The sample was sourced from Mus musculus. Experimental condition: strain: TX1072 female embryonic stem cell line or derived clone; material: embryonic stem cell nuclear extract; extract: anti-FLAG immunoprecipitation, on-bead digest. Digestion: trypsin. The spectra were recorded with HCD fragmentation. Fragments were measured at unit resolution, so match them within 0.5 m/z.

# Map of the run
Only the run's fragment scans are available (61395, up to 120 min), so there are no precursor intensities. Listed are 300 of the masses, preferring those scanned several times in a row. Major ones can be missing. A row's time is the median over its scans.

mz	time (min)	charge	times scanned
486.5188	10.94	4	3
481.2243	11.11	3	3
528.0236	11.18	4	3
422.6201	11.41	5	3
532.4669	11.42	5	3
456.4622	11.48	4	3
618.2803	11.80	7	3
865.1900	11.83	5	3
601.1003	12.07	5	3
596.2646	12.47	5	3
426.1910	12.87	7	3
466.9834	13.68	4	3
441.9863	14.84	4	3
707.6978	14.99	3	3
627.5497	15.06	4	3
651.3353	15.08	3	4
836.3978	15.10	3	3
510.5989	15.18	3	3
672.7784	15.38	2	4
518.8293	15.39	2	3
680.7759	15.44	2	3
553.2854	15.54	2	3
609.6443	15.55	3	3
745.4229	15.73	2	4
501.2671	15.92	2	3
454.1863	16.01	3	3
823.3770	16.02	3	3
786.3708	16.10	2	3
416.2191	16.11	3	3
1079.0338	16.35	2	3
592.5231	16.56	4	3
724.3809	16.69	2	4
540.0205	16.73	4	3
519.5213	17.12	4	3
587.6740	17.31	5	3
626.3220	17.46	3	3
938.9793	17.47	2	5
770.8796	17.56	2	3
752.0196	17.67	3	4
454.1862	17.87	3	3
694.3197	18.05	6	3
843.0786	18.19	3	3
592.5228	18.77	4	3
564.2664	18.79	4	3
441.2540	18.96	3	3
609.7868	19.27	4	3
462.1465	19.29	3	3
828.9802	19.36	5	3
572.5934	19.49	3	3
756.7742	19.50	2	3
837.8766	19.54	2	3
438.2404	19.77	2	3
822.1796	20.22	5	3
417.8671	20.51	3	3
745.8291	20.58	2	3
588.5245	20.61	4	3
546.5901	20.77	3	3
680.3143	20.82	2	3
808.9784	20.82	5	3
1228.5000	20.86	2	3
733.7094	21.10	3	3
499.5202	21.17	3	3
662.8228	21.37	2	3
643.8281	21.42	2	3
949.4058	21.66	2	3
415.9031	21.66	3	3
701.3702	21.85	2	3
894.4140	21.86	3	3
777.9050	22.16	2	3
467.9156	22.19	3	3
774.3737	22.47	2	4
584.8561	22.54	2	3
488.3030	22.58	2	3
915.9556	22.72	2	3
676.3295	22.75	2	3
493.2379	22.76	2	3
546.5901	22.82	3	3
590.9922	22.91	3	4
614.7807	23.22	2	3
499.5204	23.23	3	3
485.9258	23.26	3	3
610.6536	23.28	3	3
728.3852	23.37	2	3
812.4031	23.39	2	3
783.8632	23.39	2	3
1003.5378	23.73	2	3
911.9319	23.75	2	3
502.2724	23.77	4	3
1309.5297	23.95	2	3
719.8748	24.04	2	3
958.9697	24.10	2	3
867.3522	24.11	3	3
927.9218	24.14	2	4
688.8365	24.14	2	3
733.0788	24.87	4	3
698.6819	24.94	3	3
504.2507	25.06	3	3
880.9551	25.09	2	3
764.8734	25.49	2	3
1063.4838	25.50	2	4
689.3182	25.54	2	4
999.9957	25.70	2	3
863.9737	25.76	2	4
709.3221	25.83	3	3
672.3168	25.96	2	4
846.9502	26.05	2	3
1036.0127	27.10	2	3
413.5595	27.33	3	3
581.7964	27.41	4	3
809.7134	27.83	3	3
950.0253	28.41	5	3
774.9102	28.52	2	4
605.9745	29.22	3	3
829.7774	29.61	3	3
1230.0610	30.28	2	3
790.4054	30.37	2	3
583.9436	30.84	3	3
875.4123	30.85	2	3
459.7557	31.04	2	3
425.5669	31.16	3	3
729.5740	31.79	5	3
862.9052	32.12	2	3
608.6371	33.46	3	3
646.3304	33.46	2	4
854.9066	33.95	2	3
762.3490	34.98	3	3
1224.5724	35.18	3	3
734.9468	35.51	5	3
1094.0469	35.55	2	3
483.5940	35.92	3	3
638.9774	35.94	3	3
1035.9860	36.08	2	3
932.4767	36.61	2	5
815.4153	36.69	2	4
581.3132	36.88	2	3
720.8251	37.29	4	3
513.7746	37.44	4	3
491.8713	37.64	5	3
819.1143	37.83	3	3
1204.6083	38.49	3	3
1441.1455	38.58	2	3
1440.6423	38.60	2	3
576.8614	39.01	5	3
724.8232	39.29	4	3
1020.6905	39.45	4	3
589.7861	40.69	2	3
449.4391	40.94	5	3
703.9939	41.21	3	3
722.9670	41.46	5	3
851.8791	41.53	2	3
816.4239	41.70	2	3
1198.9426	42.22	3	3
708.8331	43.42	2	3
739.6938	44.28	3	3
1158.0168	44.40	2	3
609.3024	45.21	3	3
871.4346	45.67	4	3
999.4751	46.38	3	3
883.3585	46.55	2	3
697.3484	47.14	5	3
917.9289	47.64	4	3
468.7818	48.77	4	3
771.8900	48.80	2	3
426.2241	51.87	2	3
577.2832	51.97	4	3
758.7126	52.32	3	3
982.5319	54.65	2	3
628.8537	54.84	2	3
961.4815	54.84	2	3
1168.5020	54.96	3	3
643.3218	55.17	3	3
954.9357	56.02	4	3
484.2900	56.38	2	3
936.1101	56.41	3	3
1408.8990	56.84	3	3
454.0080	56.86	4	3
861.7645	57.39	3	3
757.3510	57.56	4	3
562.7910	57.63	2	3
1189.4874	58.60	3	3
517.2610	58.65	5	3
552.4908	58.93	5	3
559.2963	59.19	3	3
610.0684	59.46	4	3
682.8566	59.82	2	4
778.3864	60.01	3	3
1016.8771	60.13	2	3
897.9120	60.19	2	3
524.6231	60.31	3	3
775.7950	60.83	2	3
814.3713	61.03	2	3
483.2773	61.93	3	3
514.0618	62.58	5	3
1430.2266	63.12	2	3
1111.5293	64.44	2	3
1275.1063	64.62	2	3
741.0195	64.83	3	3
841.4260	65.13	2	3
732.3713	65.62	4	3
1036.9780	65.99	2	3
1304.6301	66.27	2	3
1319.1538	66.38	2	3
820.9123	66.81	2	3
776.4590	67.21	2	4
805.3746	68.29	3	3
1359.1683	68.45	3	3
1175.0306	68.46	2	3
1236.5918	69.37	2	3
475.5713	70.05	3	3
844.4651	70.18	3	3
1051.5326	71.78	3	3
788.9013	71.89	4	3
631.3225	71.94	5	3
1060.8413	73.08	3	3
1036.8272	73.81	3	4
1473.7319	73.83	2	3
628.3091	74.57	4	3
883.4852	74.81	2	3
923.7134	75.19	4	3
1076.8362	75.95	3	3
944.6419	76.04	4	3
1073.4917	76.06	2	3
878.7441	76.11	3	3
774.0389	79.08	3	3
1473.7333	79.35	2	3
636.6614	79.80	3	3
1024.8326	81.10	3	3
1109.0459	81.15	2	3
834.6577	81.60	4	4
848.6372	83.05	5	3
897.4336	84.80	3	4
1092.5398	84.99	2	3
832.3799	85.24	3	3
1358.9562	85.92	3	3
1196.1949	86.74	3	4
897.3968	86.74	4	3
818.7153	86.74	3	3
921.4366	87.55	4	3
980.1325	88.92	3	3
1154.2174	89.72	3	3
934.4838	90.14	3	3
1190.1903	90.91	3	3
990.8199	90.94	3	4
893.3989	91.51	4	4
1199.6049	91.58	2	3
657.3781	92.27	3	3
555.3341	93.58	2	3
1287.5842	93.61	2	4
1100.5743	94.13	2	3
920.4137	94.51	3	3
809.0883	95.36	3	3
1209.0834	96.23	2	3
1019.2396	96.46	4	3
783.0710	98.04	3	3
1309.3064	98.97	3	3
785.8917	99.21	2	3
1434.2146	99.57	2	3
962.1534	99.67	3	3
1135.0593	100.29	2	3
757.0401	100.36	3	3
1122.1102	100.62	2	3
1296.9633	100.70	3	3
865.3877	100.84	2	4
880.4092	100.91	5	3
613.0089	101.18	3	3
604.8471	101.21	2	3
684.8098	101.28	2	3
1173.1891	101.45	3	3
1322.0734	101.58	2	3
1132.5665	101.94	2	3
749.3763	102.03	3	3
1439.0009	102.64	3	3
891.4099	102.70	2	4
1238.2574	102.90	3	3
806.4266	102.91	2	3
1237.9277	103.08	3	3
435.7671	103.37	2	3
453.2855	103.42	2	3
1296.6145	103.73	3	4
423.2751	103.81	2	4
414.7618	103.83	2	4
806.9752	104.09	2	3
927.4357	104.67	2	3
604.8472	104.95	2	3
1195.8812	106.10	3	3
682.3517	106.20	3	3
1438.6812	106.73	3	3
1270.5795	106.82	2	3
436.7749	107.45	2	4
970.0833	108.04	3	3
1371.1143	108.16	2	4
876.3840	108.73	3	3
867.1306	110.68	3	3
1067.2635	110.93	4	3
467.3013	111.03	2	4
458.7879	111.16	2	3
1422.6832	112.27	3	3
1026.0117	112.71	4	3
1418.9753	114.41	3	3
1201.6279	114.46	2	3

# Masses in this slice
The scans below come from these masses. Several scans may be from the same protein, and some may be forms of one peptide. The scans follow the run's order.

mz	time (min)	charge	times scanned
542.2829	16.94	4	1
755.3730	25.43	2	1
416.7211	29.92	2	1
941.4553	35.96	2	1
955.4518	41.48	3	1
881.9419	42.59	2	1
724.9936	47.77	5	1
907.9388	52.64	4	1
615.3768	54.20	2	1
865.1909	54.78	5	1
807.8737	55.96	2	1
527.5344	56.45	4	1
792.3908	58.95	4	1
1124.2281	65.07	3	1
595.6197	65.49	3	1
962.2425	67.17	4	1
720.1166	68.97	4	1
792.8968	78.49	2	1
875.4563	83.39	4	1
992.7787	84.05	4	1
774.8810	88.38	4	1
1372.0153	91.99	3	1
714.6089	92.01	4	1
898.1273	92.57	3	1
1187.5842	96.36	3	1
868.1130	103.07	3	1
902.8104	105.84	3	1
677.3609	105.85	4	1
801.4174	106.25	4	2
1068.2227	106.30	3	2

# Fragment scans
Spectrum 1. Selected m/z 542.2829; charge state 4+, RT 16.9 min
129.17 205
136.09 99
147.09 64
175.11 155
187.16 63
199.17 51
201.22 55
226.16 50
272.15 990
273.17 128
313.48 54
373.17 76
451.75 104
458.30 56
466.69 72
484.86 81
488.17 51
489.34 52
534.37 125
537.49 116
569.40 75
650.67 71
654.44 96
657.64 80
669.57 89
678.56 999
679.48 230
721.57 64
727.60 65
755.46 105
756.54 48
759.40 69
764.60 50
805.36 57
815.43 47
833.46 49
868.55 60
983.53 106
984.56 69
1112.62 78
Fragment ions: nothing assigned
Proposed sequence: none found

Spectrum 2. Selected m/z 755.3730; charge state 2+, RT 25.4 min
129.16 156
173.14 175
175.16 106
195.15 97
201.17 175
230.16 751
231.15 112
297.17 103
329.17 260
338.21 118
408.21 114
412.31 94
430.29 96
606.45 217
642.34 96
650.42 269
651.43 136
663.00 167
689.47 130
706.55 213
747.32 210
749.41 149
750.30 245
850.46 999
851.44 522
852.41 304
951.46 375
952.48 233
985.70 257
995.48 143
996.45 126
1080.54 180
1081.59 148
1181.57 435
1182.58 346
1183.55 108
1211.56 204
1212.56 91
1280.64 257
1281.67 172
Fragment ions: [(175.16, "y1"), (230.16, "b2"), (329.17, "b3"), (412.31, "b4-H2O"), (430.29, "b4"), (642.34, "b6-H2O"), (650.42, "y6"), (651.43, "y6 isotope"), (850.46, "y8"), (851.44, "y8 isotope"), (951.46, "y9"), (952.48, "y9 isotope"), (1080.54, "y10"), (1081.59, "y10 isotope"), (1181.57, "y11"), (1182.58, "y11 isotope"), (1280.64, "y12"), (1281.67, "y12 isotope")]
Proposed sequence: TQVTETPCPPPSPR (high)
From: Kelch domain-containing protein 4 (Klhdc4, Q921I2)

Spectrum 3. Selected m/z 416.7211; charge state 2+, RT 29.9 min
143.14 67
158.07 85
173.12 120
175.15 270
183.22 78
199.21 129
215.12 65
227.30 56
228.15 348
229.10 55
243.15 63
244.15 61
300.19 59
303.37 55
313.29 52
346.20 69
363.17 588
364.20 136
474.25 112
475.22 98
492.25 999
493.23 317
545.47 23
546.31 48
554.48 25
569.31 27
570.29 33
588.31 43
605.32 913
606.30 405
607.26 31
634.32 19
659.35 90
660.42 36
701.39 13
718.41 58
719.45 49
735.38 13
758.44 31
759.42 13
Fragment ions: [(158.07, "y1-NH3"), (175.15, "y1"), (228.15, "b3"), (303.37, "y5²⁺"), (313.29, "a4"), (346.20, "y3-NH3"), (363.17, "y3"), (364.20, "y3 isotope"), (474.25, "y4-H2O"), (492.25, "y4"), (493.23, "y4 isotope"), (588.31, "y5-NH3"), (605.32, "y5"), (606.30, "y5 isotope"), (701.39, "y6-NH3"), (718.41, "y6"), (758.44, "y7-NH3"), (759.42, "y7-NH3 isotope")]
Proposed sequence: GGLLEGMR (high)
From: Protein Shroom3 (Shroom3, Q9QXN0)

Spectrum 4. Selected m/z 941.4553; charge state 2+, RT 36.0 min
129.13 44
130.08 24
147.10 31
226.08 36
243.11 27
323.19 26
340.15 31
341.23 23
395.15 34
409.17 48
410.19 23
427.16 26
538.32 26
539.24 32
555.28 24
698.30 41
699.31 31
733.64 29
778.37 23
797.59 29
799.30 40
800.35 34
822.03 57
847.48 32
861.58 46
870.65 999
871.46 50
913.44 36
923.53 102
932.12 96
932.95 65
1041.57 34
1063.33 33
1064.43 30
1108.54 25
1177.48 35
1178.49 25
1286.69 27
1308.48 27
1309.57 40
Fragment ions: [(129.13, "y1-H2O"), (147.10, "y1"), (822.03, "y15²⁺"), (870.65, "y16²⁺"), (932.12, "parent-H2O²⁺"), (1041.57, "y9")]
Proposed sequence: AAPPQESGCPAQLEEQVK (low)
From: Probable ATP-dependent RNA helicase DDX20 (Ddx20, Q9JJY4), if the peptide is right

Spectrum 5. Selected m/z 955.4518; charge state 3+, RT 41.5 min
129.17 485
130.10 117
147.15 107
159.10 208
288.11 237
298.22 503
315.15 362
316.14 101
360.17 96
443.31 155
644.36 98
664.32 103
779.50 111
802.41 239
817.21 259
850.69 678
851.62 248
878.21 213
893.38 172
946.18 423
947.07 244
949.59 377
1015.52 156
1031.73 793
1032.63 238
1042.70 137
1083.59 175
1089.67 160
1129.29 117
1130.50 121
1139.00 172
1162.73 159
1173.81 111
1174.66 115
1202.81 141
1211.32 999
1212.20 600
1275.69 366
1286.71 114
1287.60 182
Fragment ions: [(129.17, "y1-H2O"), (147.15, "y1"), (159.10, "immonium W"), (298.22, "b2-NH3"), (315.15, "b2"), (443.31, "b3"), (664.32, "y6"), (779.50, "y7"), (802.41, "b6"), (850.69, "y22³⁺"), (893.38, "y23³⁺"), (1015.52, "y9"), (1031.73, "y18²⁺"), (1162.73, "y20²⁺"), (1211.32, "y21²⁺")]
Proposed sequence: WKKPFDPENTEEAEFHVDESTTVK with an M+1 precursor (medium); alternatively WKKPFDPEN(+0.98)TEEAEFHVDESTTVK (very low)
Either deamidation, or the instrument picked a heavier isotope.
From: Alpha-1-antitrypsin 1-1 (Serpina1a, P07758) (or a close relative)

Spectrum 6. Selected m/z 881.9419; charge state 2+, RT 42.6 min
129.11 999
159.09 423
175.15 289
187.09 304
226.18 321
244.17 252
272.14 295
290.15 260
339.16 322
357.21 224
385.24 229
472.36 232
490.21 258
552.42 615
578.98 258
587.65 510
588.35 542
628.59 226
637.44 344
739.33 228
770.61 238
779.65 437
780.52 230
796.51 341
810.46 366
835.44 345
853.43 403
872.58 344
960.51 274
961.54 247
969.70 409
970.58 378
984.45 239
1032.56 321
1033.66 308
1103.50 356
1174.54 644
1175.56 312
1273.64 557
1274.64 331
Fragment ions: [(187.09, "a2"), (244.17, "y3-H2O"), (472.36, "b4"), (490.21, "y5"), (552.42, "b10²⁺"), (578.98, "b11-H2O²⁺"), (637.44, "b12²⁺"), (1032.56, "b9"), (1103.50, "b10"), (1174.54, "b11"), (1175.56, "b11 isotope"), (1273.64, "b12"), (1274.64, "b12 isotope")]
Proposed sequence: TLKEDSTQEAAVLN(+0.98)GVS (medium)
From: RNA-binding protein FXR1 (Fxr1, Q61584), if the peptide is right

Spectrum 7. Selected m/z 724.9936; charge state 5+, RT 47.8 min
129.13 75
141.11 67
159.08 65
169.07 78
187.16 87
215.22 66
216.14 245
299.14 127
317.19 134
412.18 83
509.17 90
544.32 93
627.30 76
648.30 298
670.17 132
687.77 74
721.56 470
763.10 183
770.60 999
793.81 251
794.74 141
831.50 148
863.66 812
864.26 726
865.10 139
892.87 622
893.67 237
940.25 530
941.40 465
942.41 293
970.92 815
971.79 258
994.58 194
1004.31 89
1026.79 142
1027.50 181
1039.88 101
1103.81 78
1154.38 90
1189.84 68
Fragment ions: nothing assigned
Proposed sequence: unidentified

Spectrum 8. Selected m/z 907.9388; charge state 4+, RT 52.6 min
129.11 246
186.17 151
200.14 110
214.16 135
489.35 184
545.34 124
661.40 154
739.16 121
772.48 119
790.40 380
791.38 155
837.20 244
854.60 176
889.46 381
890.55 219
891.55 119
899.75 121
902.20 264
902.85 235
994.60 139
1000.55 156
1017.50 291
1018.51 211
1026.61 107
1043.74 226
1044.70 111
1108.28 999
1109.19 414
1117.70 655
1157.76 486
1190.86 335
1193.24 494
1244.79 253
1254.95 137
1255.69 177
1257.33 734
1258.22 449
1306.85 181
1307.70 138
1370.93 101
Fragment ions: [(129.11, "y1-H2O"), (661.40, "y6"), (739.16, "b18³⁺"), (790.40, "y7"), (791.38, "y7 isotope"), (889.46, "y8"), (890.55, "y8 isotope"), (1000.55, "y18²⁺ or y9-NH3"), (1017.50, "y9"), (1018.51, "y9 isotope"), (1043.74, "b17²⁺"), (1108.28, "b18²⁺"), (1157.76, "b19²⁺"), (1193.24, "b20²⁺"), (1244.79, "y11"), (1257.33, "b21²⁺"), (1306.85, "b22²⁺"), (1370.93, "b23²⁺")]
Proposed sequence: STDEQLEEQRRQEVEEVEVAQVQVEADAQEK (fairly high)
From: Potassium channel tetramerisation domain containing 17 (Kctd17, E0CYQ0)

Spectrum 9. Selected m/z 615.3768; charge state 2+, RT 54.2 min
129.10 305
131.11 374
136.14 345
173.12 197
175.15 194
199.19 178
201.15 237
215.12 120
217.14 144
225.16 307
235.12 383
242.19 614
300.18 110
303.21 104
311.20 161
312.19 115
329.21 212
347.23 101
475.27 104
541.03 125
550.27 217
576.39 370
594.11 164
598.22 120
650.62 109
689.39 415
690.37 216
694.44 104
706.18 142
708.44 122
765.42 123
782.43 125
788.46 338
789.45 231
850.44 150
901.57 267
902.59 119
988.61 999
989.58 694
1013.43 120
Fragment ions: [(129.10, "y1-H2O"), (217.14, "y2-NH3"), (225.16, "b2-NH3"), (242.19, "b2"), (311.20, "b3-H2O"), (329.21, "b3"), (347.23, "y3"), (475.27, "y4"), (576.39, "y5"), (689.39, "y6"), (690.37, "y6 isotope"), (788.46, "y7"), (901.57, "y8"), (902.59, "y8 isotope"), (988.61, "y9"), (989.58, "y9 isotope")]
Proposed sequence: LQSLVLTQLSK (high)
From: Ankyrin repeat domain 12 (Ankrd12, G5E893)

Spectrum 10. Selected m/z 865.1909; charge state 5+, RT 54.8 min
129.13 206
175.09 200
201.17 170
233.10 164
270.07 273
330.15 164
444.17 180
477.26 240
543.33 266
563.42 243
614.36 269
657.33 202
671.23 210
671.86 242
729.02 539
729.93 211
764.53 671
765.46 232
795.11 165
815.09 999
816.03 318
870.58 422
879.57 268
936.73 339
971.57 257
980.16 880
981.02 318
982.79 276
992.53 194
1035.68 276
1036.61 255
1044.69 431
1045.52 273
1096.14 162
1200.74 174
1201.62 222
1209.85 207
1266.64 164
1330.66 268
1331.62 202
Fragment ions: [(175.09, "y1 or b2"), (270.07, "b3-H2O"), (444.17, "b5-H2O"), (477.26, "y4"), (543.33, "b6-H2O"), (563.42, "y10²⁺"), (614.36, "y5"), (671.23, "y12²⁺"), (729.02, "y13²⁺"), (764.53, "y14²⁺"), (815.09, "y15²⁺"), (936.73, "y17²⁺"), (980.16, "y18²⁺"), (1044.69, "y19²⁺"), (1200.74, "y22-H2O²⁺"), (1209.85, "y22²⁺"), (1330.66, "b13"), (1331.62, "b13 isotope")]
Proposed sequence: SSISSVLKDPDSNPYSLLDNTESDQTADTDASESHHSTNR with an M+1 precursor (low); alternatively SSISSVLKDPDSNPYSLLDNTESDQ(+0.98)TADTDASESHHSTNR (very low)
Either deamidation, or the instrument picked a heavier isotope.
From: RNA-binding protein FXR1 (Fxr1, Q61584), if the peptide is right

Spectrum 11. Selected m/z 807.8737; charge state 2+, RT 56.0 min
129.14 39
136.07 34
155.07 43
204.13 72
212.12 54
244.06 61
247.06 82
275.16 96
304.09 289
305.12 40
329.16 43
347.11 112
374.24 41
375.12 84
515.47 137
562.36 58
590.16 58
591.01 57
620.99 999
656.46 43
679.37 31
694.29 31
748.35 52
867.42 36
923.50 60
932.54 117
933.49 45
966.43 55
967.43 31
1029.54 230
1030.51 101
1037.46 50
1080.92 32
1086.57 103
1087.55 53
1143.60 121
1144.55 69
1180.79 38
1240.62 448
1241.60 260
Fragment ions: [(129.14, "y1-H2O"), (204.13, "y2"), (247.06, "b2"), (275.16, "y3"), (304.09, "b3"), (347.11, "a4"), (374.24, "y4"), (375.12, "b4"), (515.47, "y10²⁺"), (562.36, "y6"), (620.99, "y13²⁺"), (656.46, "y14²⁺"), (748.35, "y7"), (867.42, "b10"), (932.54, "y9"), (933.49, "y9 isotope"), (1029.54, "y10"), (1030.51, "y10 isotope"), (1086.57, "y11"), (1087.55, "y11 isotope"), (1143.60, "y12"), (1144.55, "y12 isotope"), (1240.62, "y13")]
Proposed sequence: MDGAPGGPPSWGMVAGK (high)
From: Protein Shroom3 (Shroom3, Q9QXN0)

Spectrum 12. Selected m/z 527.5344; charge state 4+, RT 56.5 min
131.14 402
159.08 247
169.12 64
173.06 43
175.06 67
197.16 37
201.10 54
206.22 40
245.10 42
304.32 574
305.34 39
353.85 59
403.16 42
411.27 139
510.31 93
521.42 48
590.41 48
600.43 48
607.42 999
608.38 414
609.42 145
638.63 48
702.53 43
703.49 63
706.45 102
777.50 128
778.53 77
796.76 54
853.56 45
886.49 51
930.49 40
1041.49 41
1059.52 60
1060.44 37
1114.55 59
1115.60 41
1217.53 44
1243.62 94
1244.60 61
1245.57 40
Fragment ions: [(131.14, "a2"), (159.08, "b2"), (175.06, "y1"), (206.22, "y3²⁺"), (304.32, "y5²⁺"), (353.85, "y6²⁺"), (403.16, "b4"), (411.27, "y3"), (510.31, "y4"), (590.41, "y5-NH3"), (600.43, "b11-H2O²⁺"), (607.42, "y5"), (608.38, "y5 isotope"), (706.45, "y6"), (777.50, "y7"), (778.53, "y7 isotope"), (796.76, "y14²⁺"), (886.49, "a8"), (1217.53, "b11")]
Proposed sequence: SAEDLLERSDTLAVPVHVR (high)
From: Protein Shroom3 (Shroom3, Q9QXN0)

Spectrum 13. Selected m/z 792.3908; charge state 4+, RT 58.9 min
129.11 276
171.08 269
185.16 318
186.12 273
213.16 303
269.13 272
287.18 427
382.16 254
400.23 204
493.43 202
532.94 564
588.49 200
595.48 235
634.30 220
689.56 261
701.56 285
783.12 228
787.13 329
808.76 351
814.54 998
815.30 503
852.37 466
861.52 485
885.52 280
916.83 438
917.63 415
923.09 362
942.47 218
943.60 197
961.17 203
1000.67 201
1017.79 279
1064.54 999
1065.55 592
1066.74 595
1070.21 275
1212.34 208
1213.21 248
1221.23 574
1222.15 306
Fragment ions: [(129.11, "y1-H2O"), (269.13, "b3-H2O"), (287.18, "b3"), (382.16, "b4-H2O"), (400.23, "b4"), (532.94, "y9²⁺"), (595.48, "b6-NH3"), (852.37, "y23³⁺"), (885.52, "y24³⁺"), (923.09, "y25³⁺"), (961.17, "y26³⁺"), (1064.54, "y9"), (1065.55, "y9 isotope")]
Proposed sequence: ANTLLVLPSEKDFN(+0.98)GSDTAQPNTHYAFSK (low); alternatively ANTLLVLPSEKDFNGSDTAQ(+0.98)PNTHYAFSK (very low); alternatively ANTLLVLPSEKDFNGSDTAQPN(+0.98)THYAFSK (very low); alternatively ANTLLVLPSEKDFNGSDTAQPNTHYAFSK with an M+1 precursor (very low)
From: Ankyrin repeat domain 12 (Ankrd12, G5E893), if the peptide is right

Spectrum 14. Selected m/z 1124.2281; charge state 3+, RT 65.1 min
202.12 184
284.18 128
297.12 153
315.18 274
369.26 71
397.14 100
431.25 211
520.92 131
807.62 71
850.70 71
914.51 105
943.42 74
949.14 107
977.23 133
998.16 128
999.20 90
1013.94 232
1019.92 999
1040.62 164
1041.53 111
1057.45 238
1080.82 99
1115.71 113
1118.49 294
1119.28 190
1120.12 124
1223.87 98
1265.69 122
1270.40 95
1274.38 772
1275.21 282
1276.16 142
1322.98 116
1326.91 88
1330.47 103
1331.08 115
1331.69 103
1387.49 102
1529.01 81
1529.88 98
Fragment ions: [(202.12, "b2"), (297.12, "b3-H2O"), (315.18, "b3"), (431.25, "y3"), (520.92, "y8²⁺"), (807.62, "b8-NH3"), (943.42, "y24-NH3³⁺"), (949.14, "y24³⁺"), (998.16, "y16²⁺"), (1019.92, "y26³⁺"), (1040.62, "y8"), (1041.53, "y8 isotope"), (1057.45, "y27³⁺"), (1118.49, "parent-H2O³⁺"), (1274.38, "y21²⁺"), (1331.08, "y22²⁺"), (1387.49, "y23²⁺"), (1529.01, "y26²⁺")]
Proposed sequence: NSLPDALLPNLLDRTPNEEIDHQNDDQRK (fairly high)
From: Dedicator of cytokinesis protein 7 (Dock7, Q8R1A4)

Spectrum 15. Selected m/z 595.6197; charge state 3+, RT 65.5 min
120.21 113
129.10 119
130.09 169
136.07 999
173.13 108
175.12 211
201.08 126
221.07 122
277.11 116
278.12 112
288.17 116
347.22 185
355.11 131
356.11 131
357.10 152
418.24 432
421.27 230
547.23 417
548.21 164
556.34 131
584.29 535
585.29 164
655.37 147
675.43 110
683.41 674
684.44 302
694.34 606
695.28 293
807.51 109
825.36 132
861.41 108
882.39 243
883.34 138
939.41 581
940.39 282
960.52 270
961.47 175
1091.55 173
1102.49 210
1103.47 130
Fragment ions: [(120.21, "immonium F"), (136.07, "immonium Y"), (175.12, "y1"), (347.22, "y3"), (418.24, "y4"), (421.27, "b4"), (547.23, "y5"), (548.21, "y5 isotope"), (556.34, "a5"), (584.29, "b5"), (585.29, "b5 isotope"), (655.37, "a6"), (675.43, "b12-H2O²⁺"), (683.41, "b6"), (694.34, "y6"), (695.28, "y6 isotope"), (825.36, "y7"), (882.39, "y8"), (883.34, "y8 isotope"), (939.41, "y9"), (940.39, "y9 isotope"), (960.52, "b9"), (961.47, "b9 isotope"), (1091.55, "b10"), (1102.49, "y10"), (1103.47, "y10 isotope")]
Proposed sequence: HGLLYVYGGMFEAGDR (high)
From: Kelch domain-containing protein 4 (Klhdc4, Q921I2)

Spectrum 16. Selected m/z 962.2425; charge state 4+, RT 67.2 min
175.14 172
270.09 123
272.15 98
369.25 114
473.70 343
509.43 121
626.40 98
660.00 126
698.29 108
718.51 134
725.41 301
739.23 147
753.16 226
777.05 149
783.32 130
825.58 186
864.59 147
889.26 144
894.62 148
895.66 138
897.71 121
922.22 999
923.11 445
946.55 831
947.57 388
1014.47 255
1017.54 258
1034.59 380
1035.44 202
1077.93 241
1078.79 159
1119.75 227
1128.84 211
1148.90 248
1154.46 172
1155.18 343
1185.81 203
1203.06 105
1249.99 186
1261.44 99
Fragment ions: [(175.14, "y1"), (473.70, "y8²⁺"), (509.43, "y9²⁺"), (626.40, "b5"), (660.00, "b12²⁺"), (718.51, "y6"), (725.41, "b6"), (922.22, "b17²⁺"), (946.55, "y8"), (947.57, "y8 isotope"), (1014.47, "b19²⁺"), (1017.54, "y9"), (1077.93, "b20²⁺"), (1119.75, "b21-H2O²⁺"), (1128.84, "b21²⁺"), (1154.46, "y32³⁺"), (1249.99, "b23²⁺")]
Proposed sequence: RVEIQVPKPAEAPNCPLPSQTLENSEAPMSQLQSR with an M+1 precursor (medium); alternatively RVEIQVPKPAEAPN(+0.98)CPLPSQTLENSEAPMSQLQSR (very low)
Either deamidation, or the instrument picked a heavier isotope.
From: Septin-9 (Septin9, Q80UG5)

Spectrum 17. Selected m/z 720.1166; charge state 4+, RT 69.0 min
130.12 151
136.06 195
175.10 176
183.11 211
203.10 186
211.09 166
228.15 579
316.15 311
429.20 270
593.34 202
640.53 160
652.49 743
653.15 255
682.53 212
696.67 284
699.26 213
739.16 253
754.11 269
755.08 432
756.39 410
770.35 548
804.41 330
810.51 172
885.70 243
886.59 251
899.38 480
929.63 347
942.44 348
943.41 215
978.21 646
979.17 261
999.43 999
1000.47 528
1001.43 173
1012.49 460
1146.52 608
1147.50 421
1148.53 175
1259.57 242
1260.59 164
Fragment ions: [(130.12, "y1-NH3"), (136.06, "immonium Y"), (211.09, "b2-NH3"), (228.15, "b2"), (429.20, "y4-NH3"), (593.34, "y5"), (696.67, "b13²⁺"), (756.39, "y6"), (929.63, "y16²⁺"), (942.44, "y8"), (943.41, "y8 isotope"), (999.43, "y9"), (1000.47, "y9 isotope"), (1146.52, "y10"), (1147.50, "y10 isotope"), (1259.57, "y11"), (1260.59, "y11 isotope")]
Proposed sequence: LNASLSAHPEKDELILFGGEYFNGQK (fairly high)
From: Kelch domain-containing protein 4 (Klhdc4, Q921I2)

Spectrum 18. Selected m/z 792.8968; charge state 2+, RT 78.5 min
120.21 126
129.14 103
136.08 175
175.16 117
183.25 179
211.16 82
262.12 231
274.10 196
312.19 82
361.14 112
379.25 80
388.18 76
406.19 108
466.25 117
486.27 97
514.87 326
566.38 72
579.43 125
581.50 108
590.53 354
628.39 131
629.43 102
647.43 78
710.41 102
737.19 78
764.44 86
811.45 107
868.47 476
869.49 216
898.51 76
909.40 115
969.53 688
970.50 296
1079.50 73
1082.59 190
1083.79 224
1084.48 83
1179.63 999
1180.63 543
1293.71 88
Fragment ions: [(120.21, "immonium F"), (175.16, "y1"), (274.10, "b3-H2O"), (361.14, "y3-H2O"), (379.25, "y3"), (388.18, "b4-H2O"), (406.19, "b4"), (466.25, "y4"), (486.27, "b5-NH3"), (579.43, "y5"), (581.50, "y11-H2O²⁺"), (590.53, "y11²⁺"), (647.43, "y12²⁺"), (710.41, "y6"), (764.44, "y14²⁺"), (811.45, "y7"), (868.47, "y8"), (869.49, "y8 isotope"), (969.53, "y9"), (970.50, "y9 isotope"), (1082.59, "y10"), (1179.63, "y11"), (1180.63, "y11 isotope"), (1293.71, "y12")]
Proposed sequence: GSFNPITGTMLSGFR (high)
From: Mediator of RNA polymerase II transcription subunit 19 (Med19, Q8C1S0)

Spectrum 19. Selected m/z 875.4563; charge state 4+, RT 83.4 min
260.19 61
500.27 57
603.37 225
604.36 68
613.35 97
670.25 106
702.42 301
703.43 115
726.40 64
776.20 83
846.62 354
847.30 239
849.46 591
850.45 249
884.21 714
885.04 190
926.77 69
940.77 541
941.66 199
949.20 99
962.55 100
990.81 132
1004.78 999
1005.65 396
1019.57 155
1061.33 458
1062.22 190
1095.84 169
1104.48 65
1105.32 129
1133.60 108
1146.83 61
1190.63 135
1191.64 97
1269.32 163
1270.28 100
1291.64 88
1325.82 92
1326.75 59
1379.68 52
Fragment ions: [(260.19, "y2"), (500.27, "b4"), (603.37, "y5"), (604.36, "y5 isotope"), (613.35, "b5"), (670.25, "b17³⁺ or b11²⁺"), (702.42, "y6"), (703.43, "y6 isotope"), (726.40, "b6"), (776.20, "b13²⁺"), (846.62, "b23³⁺"), (849.46, "y7"), (850.45, "y7 isotope"), (884.21, "b15²⁺"), (940.77, "b16²⁺"), (962.55, "y8"), (1004.78, "b17²⁺"), (1019.57, "y9"), (1061.33, "b18²⁺"), (1095.84, "b19-H2O²⁺"), (1104.48, "b19²⁺"), (1133.60, "y10"), (1190.63, "y11"), (1191.64, "y11 isotope"), (1269.32, "b23²⁺"), (1291.64, "y12"), (1325.82, "b24²⁺")]
Proposed sequence: SFQHLLQTLNRPDSELQLSTGNGLFVNNDLK (high)
From: Alpha-1-antitrypsin 1-1 (Serpina1a, P07758) (or a close relative)

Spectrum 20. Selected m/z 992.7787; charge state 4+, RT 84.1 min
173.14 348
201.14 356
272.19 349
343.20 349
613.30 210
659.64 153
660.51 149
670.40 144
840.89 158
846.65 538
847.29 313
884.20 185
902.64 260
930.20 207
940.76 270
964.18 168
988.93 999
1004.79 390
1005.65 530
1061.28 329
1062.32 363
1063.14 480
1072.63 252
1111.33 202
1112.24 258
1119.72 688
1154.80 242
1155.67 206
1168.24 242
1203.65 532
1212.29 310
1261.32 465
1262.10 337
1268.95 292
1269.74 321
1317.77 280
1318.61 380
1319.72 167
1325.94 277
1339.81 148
Compared with scan 19, this peptide measures about 469.29 Da heavier. Recurring here: that scan's b5, b16²⁺, b17²⁺, b18²⁺, b23³⁺ and b24²⁺. Shifted by that mass: scan 19's y5 to 1072.63 (y9 here), y7 to 1318.61 (y11 here).
Fragment ions: [(613.30, "b5"), (846.65, "b23³⁺"), (884.20, "b15²⁺ or b24³⁺"), (940.76, "b16²⁺"), (1004.79, "b17²⁺"), (1005.65, "y27³⁺"), (1061.28, "b18²⁺"), (1072.63, "y9"), (1119.72, "y30³⁺"), (1268.95, "b23²⁺ or b34-H2O³⁺"), (1318.61, "y11"), (1319.72, "y11 isotope"), (1325.94, "b24²⁺")]
Proposed sequence: SFQHLLQTLNRPDSELQLSTGNGLFVNNDLKLVEK (fairly high)
From: Alpha-1-antitrypsin 1-1 (Serpina1a, P07758) (or a close relative)

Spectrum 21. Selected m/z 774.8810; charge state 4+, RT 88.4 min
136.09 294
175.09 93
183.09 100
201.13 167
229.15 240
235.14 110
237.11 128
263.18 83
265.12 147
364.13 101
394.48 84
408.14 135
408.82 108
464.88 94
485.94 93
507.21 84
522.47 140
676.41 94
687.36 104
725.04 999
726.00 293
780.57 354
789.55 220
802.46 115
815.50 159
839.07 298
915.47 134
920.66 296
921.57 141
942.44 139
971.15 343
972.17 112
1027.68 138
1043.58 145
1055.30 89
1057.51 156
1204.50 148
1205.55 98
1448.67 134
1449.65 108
Fragment ions: [(136.09, "immonium Y"), (175.09, "y1"), (201.13, "a2"), (229.15, "b2"), (522.47, "b9²⁺"), (676.41, "y10²⁺"), (725.04, "y11²⁺"), (780.57, "y12-H2O²⁺"), (789.55, "y12²⁺"), (802.46, "b7"), (839.07, "y13²⁺"), (915.47, "b8"), (920.66, "y14²⁺"), (942.44, "y7"), (971.15, "y15²⁺"), (1027.68, "y16²⁺"), (1043.58, "b9"), (1057.51, "y8"), (1204.50, "y9"), (1205.55, "y9 isotope"), (1448.67, "y11"), (1449.65, "y11 isotope")]
Proposed sequence: LDPNKAYIQITYVEPFFDTYEMKDR (high)
From: Dedicator of cytokinesis protein 7 (Dock7, Q8R1A4)

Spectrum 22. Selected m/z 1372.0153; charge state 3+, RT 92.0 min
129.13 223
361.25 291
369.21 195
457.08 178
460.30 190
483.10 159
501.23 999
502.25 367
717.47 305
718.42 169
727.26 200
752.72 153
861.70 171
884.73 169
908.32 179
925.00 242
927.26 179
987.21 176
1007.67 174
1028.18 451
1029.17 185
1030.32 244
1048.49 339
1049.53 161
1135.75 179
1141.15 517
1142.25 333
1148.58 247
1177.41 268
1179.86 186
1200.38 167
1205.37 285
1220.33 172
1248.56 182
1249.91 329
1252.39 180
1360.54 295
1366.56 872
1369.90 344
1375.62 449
Fragment ions: [(129.13, "y1-H2O or b3²⁺"), (361.25, "y3"), (369.21, "b4-NH3"), (460.30, "y4"), (501.23, "b5"), (502.25, "b5 isotope"), (717.47, "y7"), (718.42, "y7 isotope"), (727.26, "b7"), (752.72, "y14²⁺"), (1028.18, "y19²⁺"), (1030.32, "b21²⁺"), (1048.49, "y10"), (1049.53, "y10 isotope"), (1141.15, "y21²⁺"), (1220.33, "y23²⁺"), (1360.54, "b27-H2O²⁺"), (1369.90, "b27²⁺"), (1375.62, "y13")]
Proposed sequence: GKAEDPEGTTEQETGGSSAPEPLEVIKEVVSEDGTVVTIK with an M+1 precursor (fairly high)
From: Kelch domain-containing protein 4 (Klhdc4, Q921I2)

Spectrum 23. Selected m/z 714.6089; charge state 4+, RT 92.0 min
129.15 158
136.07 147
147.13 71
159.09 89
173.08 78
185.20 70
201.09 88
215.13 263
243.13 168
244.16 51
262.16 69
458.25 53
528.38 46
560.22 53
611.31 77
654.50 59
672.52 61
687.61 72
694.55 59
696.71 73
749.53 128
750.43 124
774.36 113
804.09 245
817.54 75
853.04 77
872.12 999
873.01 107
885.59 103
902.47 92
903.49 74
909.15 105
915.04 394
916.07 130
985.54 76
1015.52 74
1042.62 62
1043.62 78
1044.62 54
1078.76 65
Fragment ions: [(129.15, "y1-H2O"), (136.07, "immonium Y"), (147.13, "y1"), (215.13, "a2"), (243.13, "b2"), (262.16, "y2"), (458.25, "y4"), (687.61, "y18³⁺"), (749.53, "y20³⁺"), (774.36, "y7"), (804.09, "y21³⁺"), (853.04, "y22³⁺"), (902.47, "y8"), (909.15, "y24-H2O³⁺ or y24-NH3³⁺"), (915.04, "y24³⁺"), (1015.52, "y9")]
Proposed sequence: LEGFYGERFGEDVLEVIKDSNPVDK (high)
From: Dedicator of cytokinesis protein 7 (Dock7, Q8R1A4)

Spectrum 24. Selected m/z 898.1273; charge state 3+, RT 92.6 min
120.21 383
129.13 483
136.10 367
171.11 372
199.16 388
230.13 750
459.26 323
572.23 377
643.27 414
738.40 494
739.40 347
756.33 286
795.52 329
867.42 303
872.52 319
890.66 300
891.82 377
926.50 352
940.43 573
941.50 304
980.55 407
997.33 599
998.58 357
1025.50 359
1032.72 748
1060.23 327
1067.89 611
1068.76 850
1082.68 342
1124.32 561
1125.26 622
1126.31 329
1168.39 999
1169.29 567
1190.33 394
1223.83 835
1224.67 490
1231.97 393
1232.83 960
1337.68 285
Fragment ions: [(136.10, "immonium Y"), (230.13, "b2"), (738.40, "y6"), (795.52, "b8-H2O"), (867.42, "y7"), (940.43, "y16²⁺"), (980.55, "y8"), (997.33, "y17²⁺"), (1032.72, "y18²⁺"), (1067.89, "y19²⁺"), (1168.39, "y21²⁺"), (1231.97, "y22²⁺"), (1337.68, "y11")]
Proposed sequence: TQQSLAAIVDSLKLDEIEPYSSER (high)
From: Ankyrin repeat domain 12 (Ankrd12, G5E893)

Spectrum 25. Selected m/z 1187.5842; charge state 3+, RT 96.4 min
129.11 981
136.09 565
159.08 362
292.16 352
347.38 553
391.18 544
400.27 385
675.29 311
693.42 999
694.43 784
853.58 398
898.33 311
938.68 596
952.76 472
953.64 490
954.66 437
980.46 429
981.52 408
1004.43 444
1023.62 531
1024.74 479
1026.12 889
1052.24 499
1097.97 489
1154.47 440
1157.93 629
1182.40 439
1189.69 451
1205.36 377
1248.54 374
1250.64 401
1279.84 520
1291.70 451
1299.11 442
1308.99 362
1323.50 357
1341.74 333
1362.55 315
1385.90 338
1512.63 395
Fragment ions: [(129.11, "y1-H2O"), (136.09, "immonium Y"), (159.08, "b2"), (391.18, "b4-H2O"), (675.29, "y6"), (898.33, "y15²⁺"), (952.76, "b17²⁺"), (1004.43, "y9"), (1026.12, "b18²⁺"), (1248.54, "y11"), (1291.70, "y22²⁺"), (1512.63, "y26²⁺")]
Proposed sequence: SASYKPVFVTEITDDLHFYVQ(+0.98)DVETGTQLEK (fairly high)
From: Staphylococcal nuclease domain-containing protein 1 (Snd1, Q78PY7)

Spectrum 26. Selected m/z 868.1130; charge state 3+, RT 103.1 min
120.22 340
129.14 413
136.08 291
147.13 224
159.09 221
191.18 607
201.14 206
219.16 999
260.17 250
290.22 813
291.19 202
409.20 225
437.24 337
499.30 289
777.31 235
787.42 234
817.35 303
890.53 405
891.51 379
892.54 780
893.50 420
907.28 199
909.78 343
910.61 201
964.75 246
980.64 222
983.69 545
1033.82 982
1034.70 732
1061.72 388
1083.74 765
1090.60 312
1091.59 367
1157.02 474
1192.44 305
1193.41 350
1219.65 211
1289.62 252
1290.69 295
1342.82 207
Fragment ions: [(120.22, "immonium F"), (129.14, "y1-H2O"), (147.13, "y1"), (191.18, "a2"), (201.14, "b2-H2O"), (219.16, "b2"), (260.17, "y2"), (290.22, "b3"), (409.20, "a4"), (437.24, "b4"), (787.42, "y7"), (817.35, "y15²⁺"), (890.53, "y8"), (909.78, "y17²⁺"), (983.69, "y18²⁺"), (1033.82, "y19²⁺"), (1083.74, "y20²⁺"), (1090.60, "y10"), (1157.02, "y21²⁺"), (1192.44, "y22²⁺"), (1219.65, "y11"), (1290.69, "y12")]
Proposed sequence: AFAFVTFADDKVAQ(+0.98)SLCGEDLIIK (fairly high)
From: TAR DNA-binding protein 43 (Tardbp, Q921F2)

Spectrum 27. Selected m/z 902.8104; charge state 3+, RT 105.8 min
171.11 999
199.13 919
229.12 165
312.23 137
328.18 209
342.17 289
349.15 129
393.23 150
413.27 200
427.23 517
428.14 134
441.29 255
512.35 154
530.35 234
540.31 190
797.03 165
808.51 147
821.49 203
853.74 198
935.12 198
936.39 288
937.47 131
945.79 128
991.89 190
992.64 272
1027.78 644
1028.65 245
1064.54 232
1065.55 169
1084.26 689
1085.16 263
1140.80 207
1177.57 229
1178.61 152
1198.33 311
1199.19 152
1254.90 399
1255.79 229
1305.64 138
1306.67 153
Fragment ions: [(171.11, "a2"), (199.13, "b2"), (229.12, "y2-NH3"), (312.23, "b3"), (393.23, "y3"), (427.23, "b4"), (428.14, "b4 isotope"), (512.35, "a5 or y4-H2O"), (530.35, "y4"), (540.31, "b5"), (797.03, "y13²⁺"), (821.49, "y6 or b8-NH3"), (853.74, "y14²⁺"), (935.12, "y15²⁺"), (936.39, "y7"), (937.47, "y7 isotope"), (991.89, "y16²⁺"), (1027.78, "y17²⁺"), (1064.54, "y8"), (1065.55, "y8 isotope"), (1084.26, "y18²⁺"), (1140.80, "y19²⁺"), (1177.57, "y9"), (1178.61, "y9 isotope"), (1198.33, "y20²⁺"), (1254.90, "y21²⁺"), (1305.64, "y10")]
Proposed sequence: VVLDILANYLSAEQLQDYQHFVK (high)
From: Protein Shroom3 (Shroom3, Q9QXN0)

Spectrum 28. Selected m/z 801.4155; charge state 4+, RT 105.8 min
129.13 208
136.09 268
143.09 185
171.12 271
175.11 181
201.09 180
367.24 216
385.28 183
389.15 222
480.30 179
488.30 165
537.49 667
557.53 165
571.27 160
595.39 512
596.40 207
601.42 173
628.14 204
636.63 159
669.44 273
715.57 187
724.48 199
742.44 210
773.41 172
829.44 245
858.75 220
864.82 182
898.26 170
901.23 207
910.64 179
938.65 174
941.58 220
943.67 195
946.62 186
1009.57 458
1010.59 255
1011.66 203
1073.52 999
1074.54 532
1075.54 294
Fragment ions: [(143.09, "a2"), (171.12, "b2"), (175.11, "y1"), (201.09, "y3²⁺"), (367.24, "b4-H2O"), (385.28, "b4"), (480.30, "b5-H2O or y4-H2O"), (537.49, "y9²⁺"), (595.39, "y5"), (596.40, "y5 isotope"), (724.48, "b7-H2O or y12²⁺"), (742.44, "b7"), (1073.52, "y9"), (1074.54, "y9 isotope")]
Proposed sequence: AVLTIDETGTEAAAVTVLQM(+15.99)VPM(+31.99)SMPPILR (very low); alternatively AVLTIDETGTEAAAVTVLQM(+15.99)VPMSM(+31.99)PPILR (very low)
The doubt is over which residue is modified.
From: Alpha-1-antitrypsin 1-1 (Serpina1a, P07758), if the peptide is right

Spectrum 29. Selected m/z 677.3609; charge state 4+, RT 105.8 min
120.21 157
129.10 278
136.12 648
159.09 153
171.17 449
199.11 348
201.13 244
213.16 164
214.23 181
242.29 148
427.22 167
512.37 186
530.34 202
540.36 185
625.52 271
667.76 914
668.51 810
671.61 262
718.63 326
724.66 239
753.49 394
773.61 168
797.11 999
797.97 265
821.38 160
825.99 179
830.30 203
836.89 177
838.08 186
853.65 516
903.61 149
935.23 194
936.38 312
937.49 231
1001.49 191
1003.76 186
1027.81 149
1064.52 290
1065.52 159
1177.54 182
The same neutral mass as scan 27, at another charge and at about the same time. The peaks in common include that scan's y4, y7, y8, y9, y13²⁺, y14²⁺, y15²⁺ and y17²⁺.
Fragment ions: [(120.21, "immonium F"), (129.10, "y1-H2O"), (136.12, "immonium Y"), (171.17, "a2"), (199.11, "b2"), (214.23, "b4²⁺"), (427.22, "b4"), (512.37, "a5 or y4-H2O"), (530.34, "y4"), (540.36, "b5"), (724.66, "b7"), (753.49, "y12²⁺"), (797.11, "y13²⁺"), (821.38, "y6"), (836.89, "y21³⁺"), (853.65, "y14²⁺"), (935.23, "y15²⁺"), (936.38, "y7"), (937.49, "y7 isotope"), (1001.49, "b9"), (1027.81, "y17²⁺"), (1064.52, "y8"), (1065.52, "y8 isotope"), (1177.54, "y9")]
Proposed sequence: VVLDILANYLSAEQLQDYQHFVK (high)
From: Protein Shroom3 (Shroom3, Q9QXN0)

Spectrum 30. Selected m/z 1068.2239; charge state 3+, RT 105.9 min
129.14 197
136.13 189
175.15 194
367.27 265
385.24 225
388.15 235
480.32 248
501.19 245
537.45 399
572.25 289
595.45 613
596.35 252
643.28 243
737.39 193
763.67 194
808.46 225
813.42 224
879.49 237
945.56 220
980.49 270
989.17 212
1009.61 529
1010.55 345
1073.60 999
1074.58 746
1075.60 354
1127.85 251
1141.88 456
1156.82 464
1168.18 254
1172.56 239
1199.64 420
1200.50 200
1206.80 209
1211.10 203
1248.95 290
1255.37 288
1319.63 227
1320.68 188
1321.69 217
Fragment ions: [(175.15, "y1"), (367.27, "b4-H2O"), (385.24, "b4"), (480.32, "b5-H2O or y4-H2O"), (595.45, "y5"), (596.35, "y5 isotope"), (763.67, "b16-H2O²⁺"), (813.42, "y7"), (1073.60, "b21²⁺"), (1156.82, "y10"), (1319.63, "y11"), (1320.68, "y11 isotope")]
Proposed sequence: AVLTIDETGTEAAAVTVLQM(+31.99)VPM(+15.99)SMPPILR (very low)
From: Alpha-1-antitrypsin 1-1 (Serpina1a, P07758), if the peptide is right

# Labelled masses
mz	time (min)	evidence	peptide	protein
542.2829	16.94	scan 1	no label	-
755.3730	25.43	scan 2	TQVTETPCPPPSPR	Klhdc4
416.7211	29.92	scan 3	GGLLEGMR	Shroom3
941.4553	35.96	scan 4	AAPPQESGCPAQLEEQVK (uncertain)	Ddx20, if the peptide is right
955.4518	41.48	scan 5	WKKPFDPENTEEAEFHVDESTTVK with an M+1 precursor (uncertain)	Serpina1a (or a close relative)
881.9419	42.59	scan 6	TLKEDSTQEAAVLN(+0.98)GVS (uncertain)	Fxr1, if the peptide is right
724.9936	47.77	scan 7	no label	-
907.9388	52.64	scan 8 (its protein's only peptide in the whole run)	STDEQLEEQRRQEVEEVEVAQVQVEADAQEK	Kctd17 (rests on one peptide)
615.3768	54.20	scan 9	LQSLVLTQLSK	Ankrd12
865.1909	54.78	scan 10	SSISSVLKDPDSNPYSLLDNTESDQTADTDASESHHSTNR with an M+1 precursor (uncertain)	Fxr1, if the peptide is right
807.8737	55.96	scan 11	MDGAPGGPPSWGMVAGK	Shroom3
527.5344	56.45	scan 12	SAEDLLERSDTLAVPVHVR	Shroom3
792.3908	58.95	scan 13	ANTLLVLPSEKDFN(+0.98)GSDTAQPNTHYAFSK (only a guess)	Ankrd12, if the peptide is right
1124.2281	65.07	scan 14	NSLPDALLPNLLDRTPNEEIDHQNDDQRK	Dock7
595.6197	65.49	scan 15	HGLLYVYGGMFEAGDR	Klhdc4
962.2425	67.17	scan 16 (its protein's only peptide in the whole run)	RVEIQVPKPAEAPNCPLPSQTLENSEAPMSQLQSR with an M+1 precursor (uncertain)	Septin9 (rests on one peptide)
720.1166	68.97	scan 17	LNASLSAHPEKDELILFGGEYFNGQK	Klhdc4
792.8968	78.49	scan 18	GSFNPITGTMLSGFR	Med19
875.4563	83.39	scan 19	SFQHLLQTLNRPDSELQLSTGNGLFVNNDLK	Serpina1a (or a close relative)
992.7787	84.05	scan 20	SFQHLLQTLNRPDSELQLSTGNGLFVNNDLKLVEK	Serpina1a (or a close relative)
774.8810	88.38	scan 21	LDPNKAYIQITYVEPFFDTYEMKDR	Dock7
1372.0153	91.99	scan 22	GKAEDPEGTTEQETGGSSAPEPLEVIKEVVSEDGTVVTIK with an M+1 precursor	Klhdc4
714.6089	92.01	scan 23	LEGFYGERFGEDVLEVIKDSNPVDK	Dock7
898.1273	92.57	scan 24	TQQSLAAIVDSLKLDEIEPYSSER	Ankrd12
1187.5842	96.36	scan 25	SASYKPVFVTEITDDLHFYVQ(+0.98)DVETGTQLEK	Snd1
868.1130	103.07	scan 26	AFAFVTFADDKVAQ(+0.98)SLCGEDLIIK	Tardbp
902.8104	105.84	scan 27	VVLDILANYLSAEQLQDYQHFVK	Shroom3
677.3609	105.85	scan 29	VVLDILANYLSAEQLQDYQHFVK	Shroom3
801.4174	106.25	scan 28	AVLTIDETGTEAAAVTVLQM(+15.99)VPM(+31.99)SMPPILR (only a guess)	Serpina1a, if the peptide is right
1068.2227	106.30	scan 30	AVLTIDETGTEAAAVTVLQM(+31.99)VPM(+15.99)SMPPILR (only a guess)	Serpina1a, if the peptide is right

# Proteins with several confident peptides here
- Scans 2, 15, 17 and 22: 4 peptides of Kelch domain-containing protein 4 (Klhdc4, Q921I2). These scans cover residues 51-90, 360-399 and 441-456 of its 584 residues.
- Scans 3, 11, 12, 27 and 29: 4 peptides of Protein Shroom3 (Shroom3, Q9QXN0). These scans cover residues 293-300, 1197-1213, 1219-1237 and 1894-1916 of its 1986 residues.
- Scans 5, 19 and 20: 3 peptides of Alpha-1-antitrypsin 1-1 (Serpina1a, P07758). These scans cover residues 113-147 and 212-235 of its 413 residues. Each could also come from a close relative. Scans 28 and 30 may belong here too.
- Scans 9 and 24: 2 peptides of Ankyrin repeat domain 12 (Ankrd12, G5E893). These scans cover residues 1616-1626 and 1788-1811 of its 2041 residues. Scan 13 may belong here too.
- Scans 14, 21 and 23: 3 peptides of Dedicator of cytokinesis protein 7 (Dock7, Q8R1A4). These scans cover residues 200-228, 1867-1891 and 1894-1918 of its 2130 residues.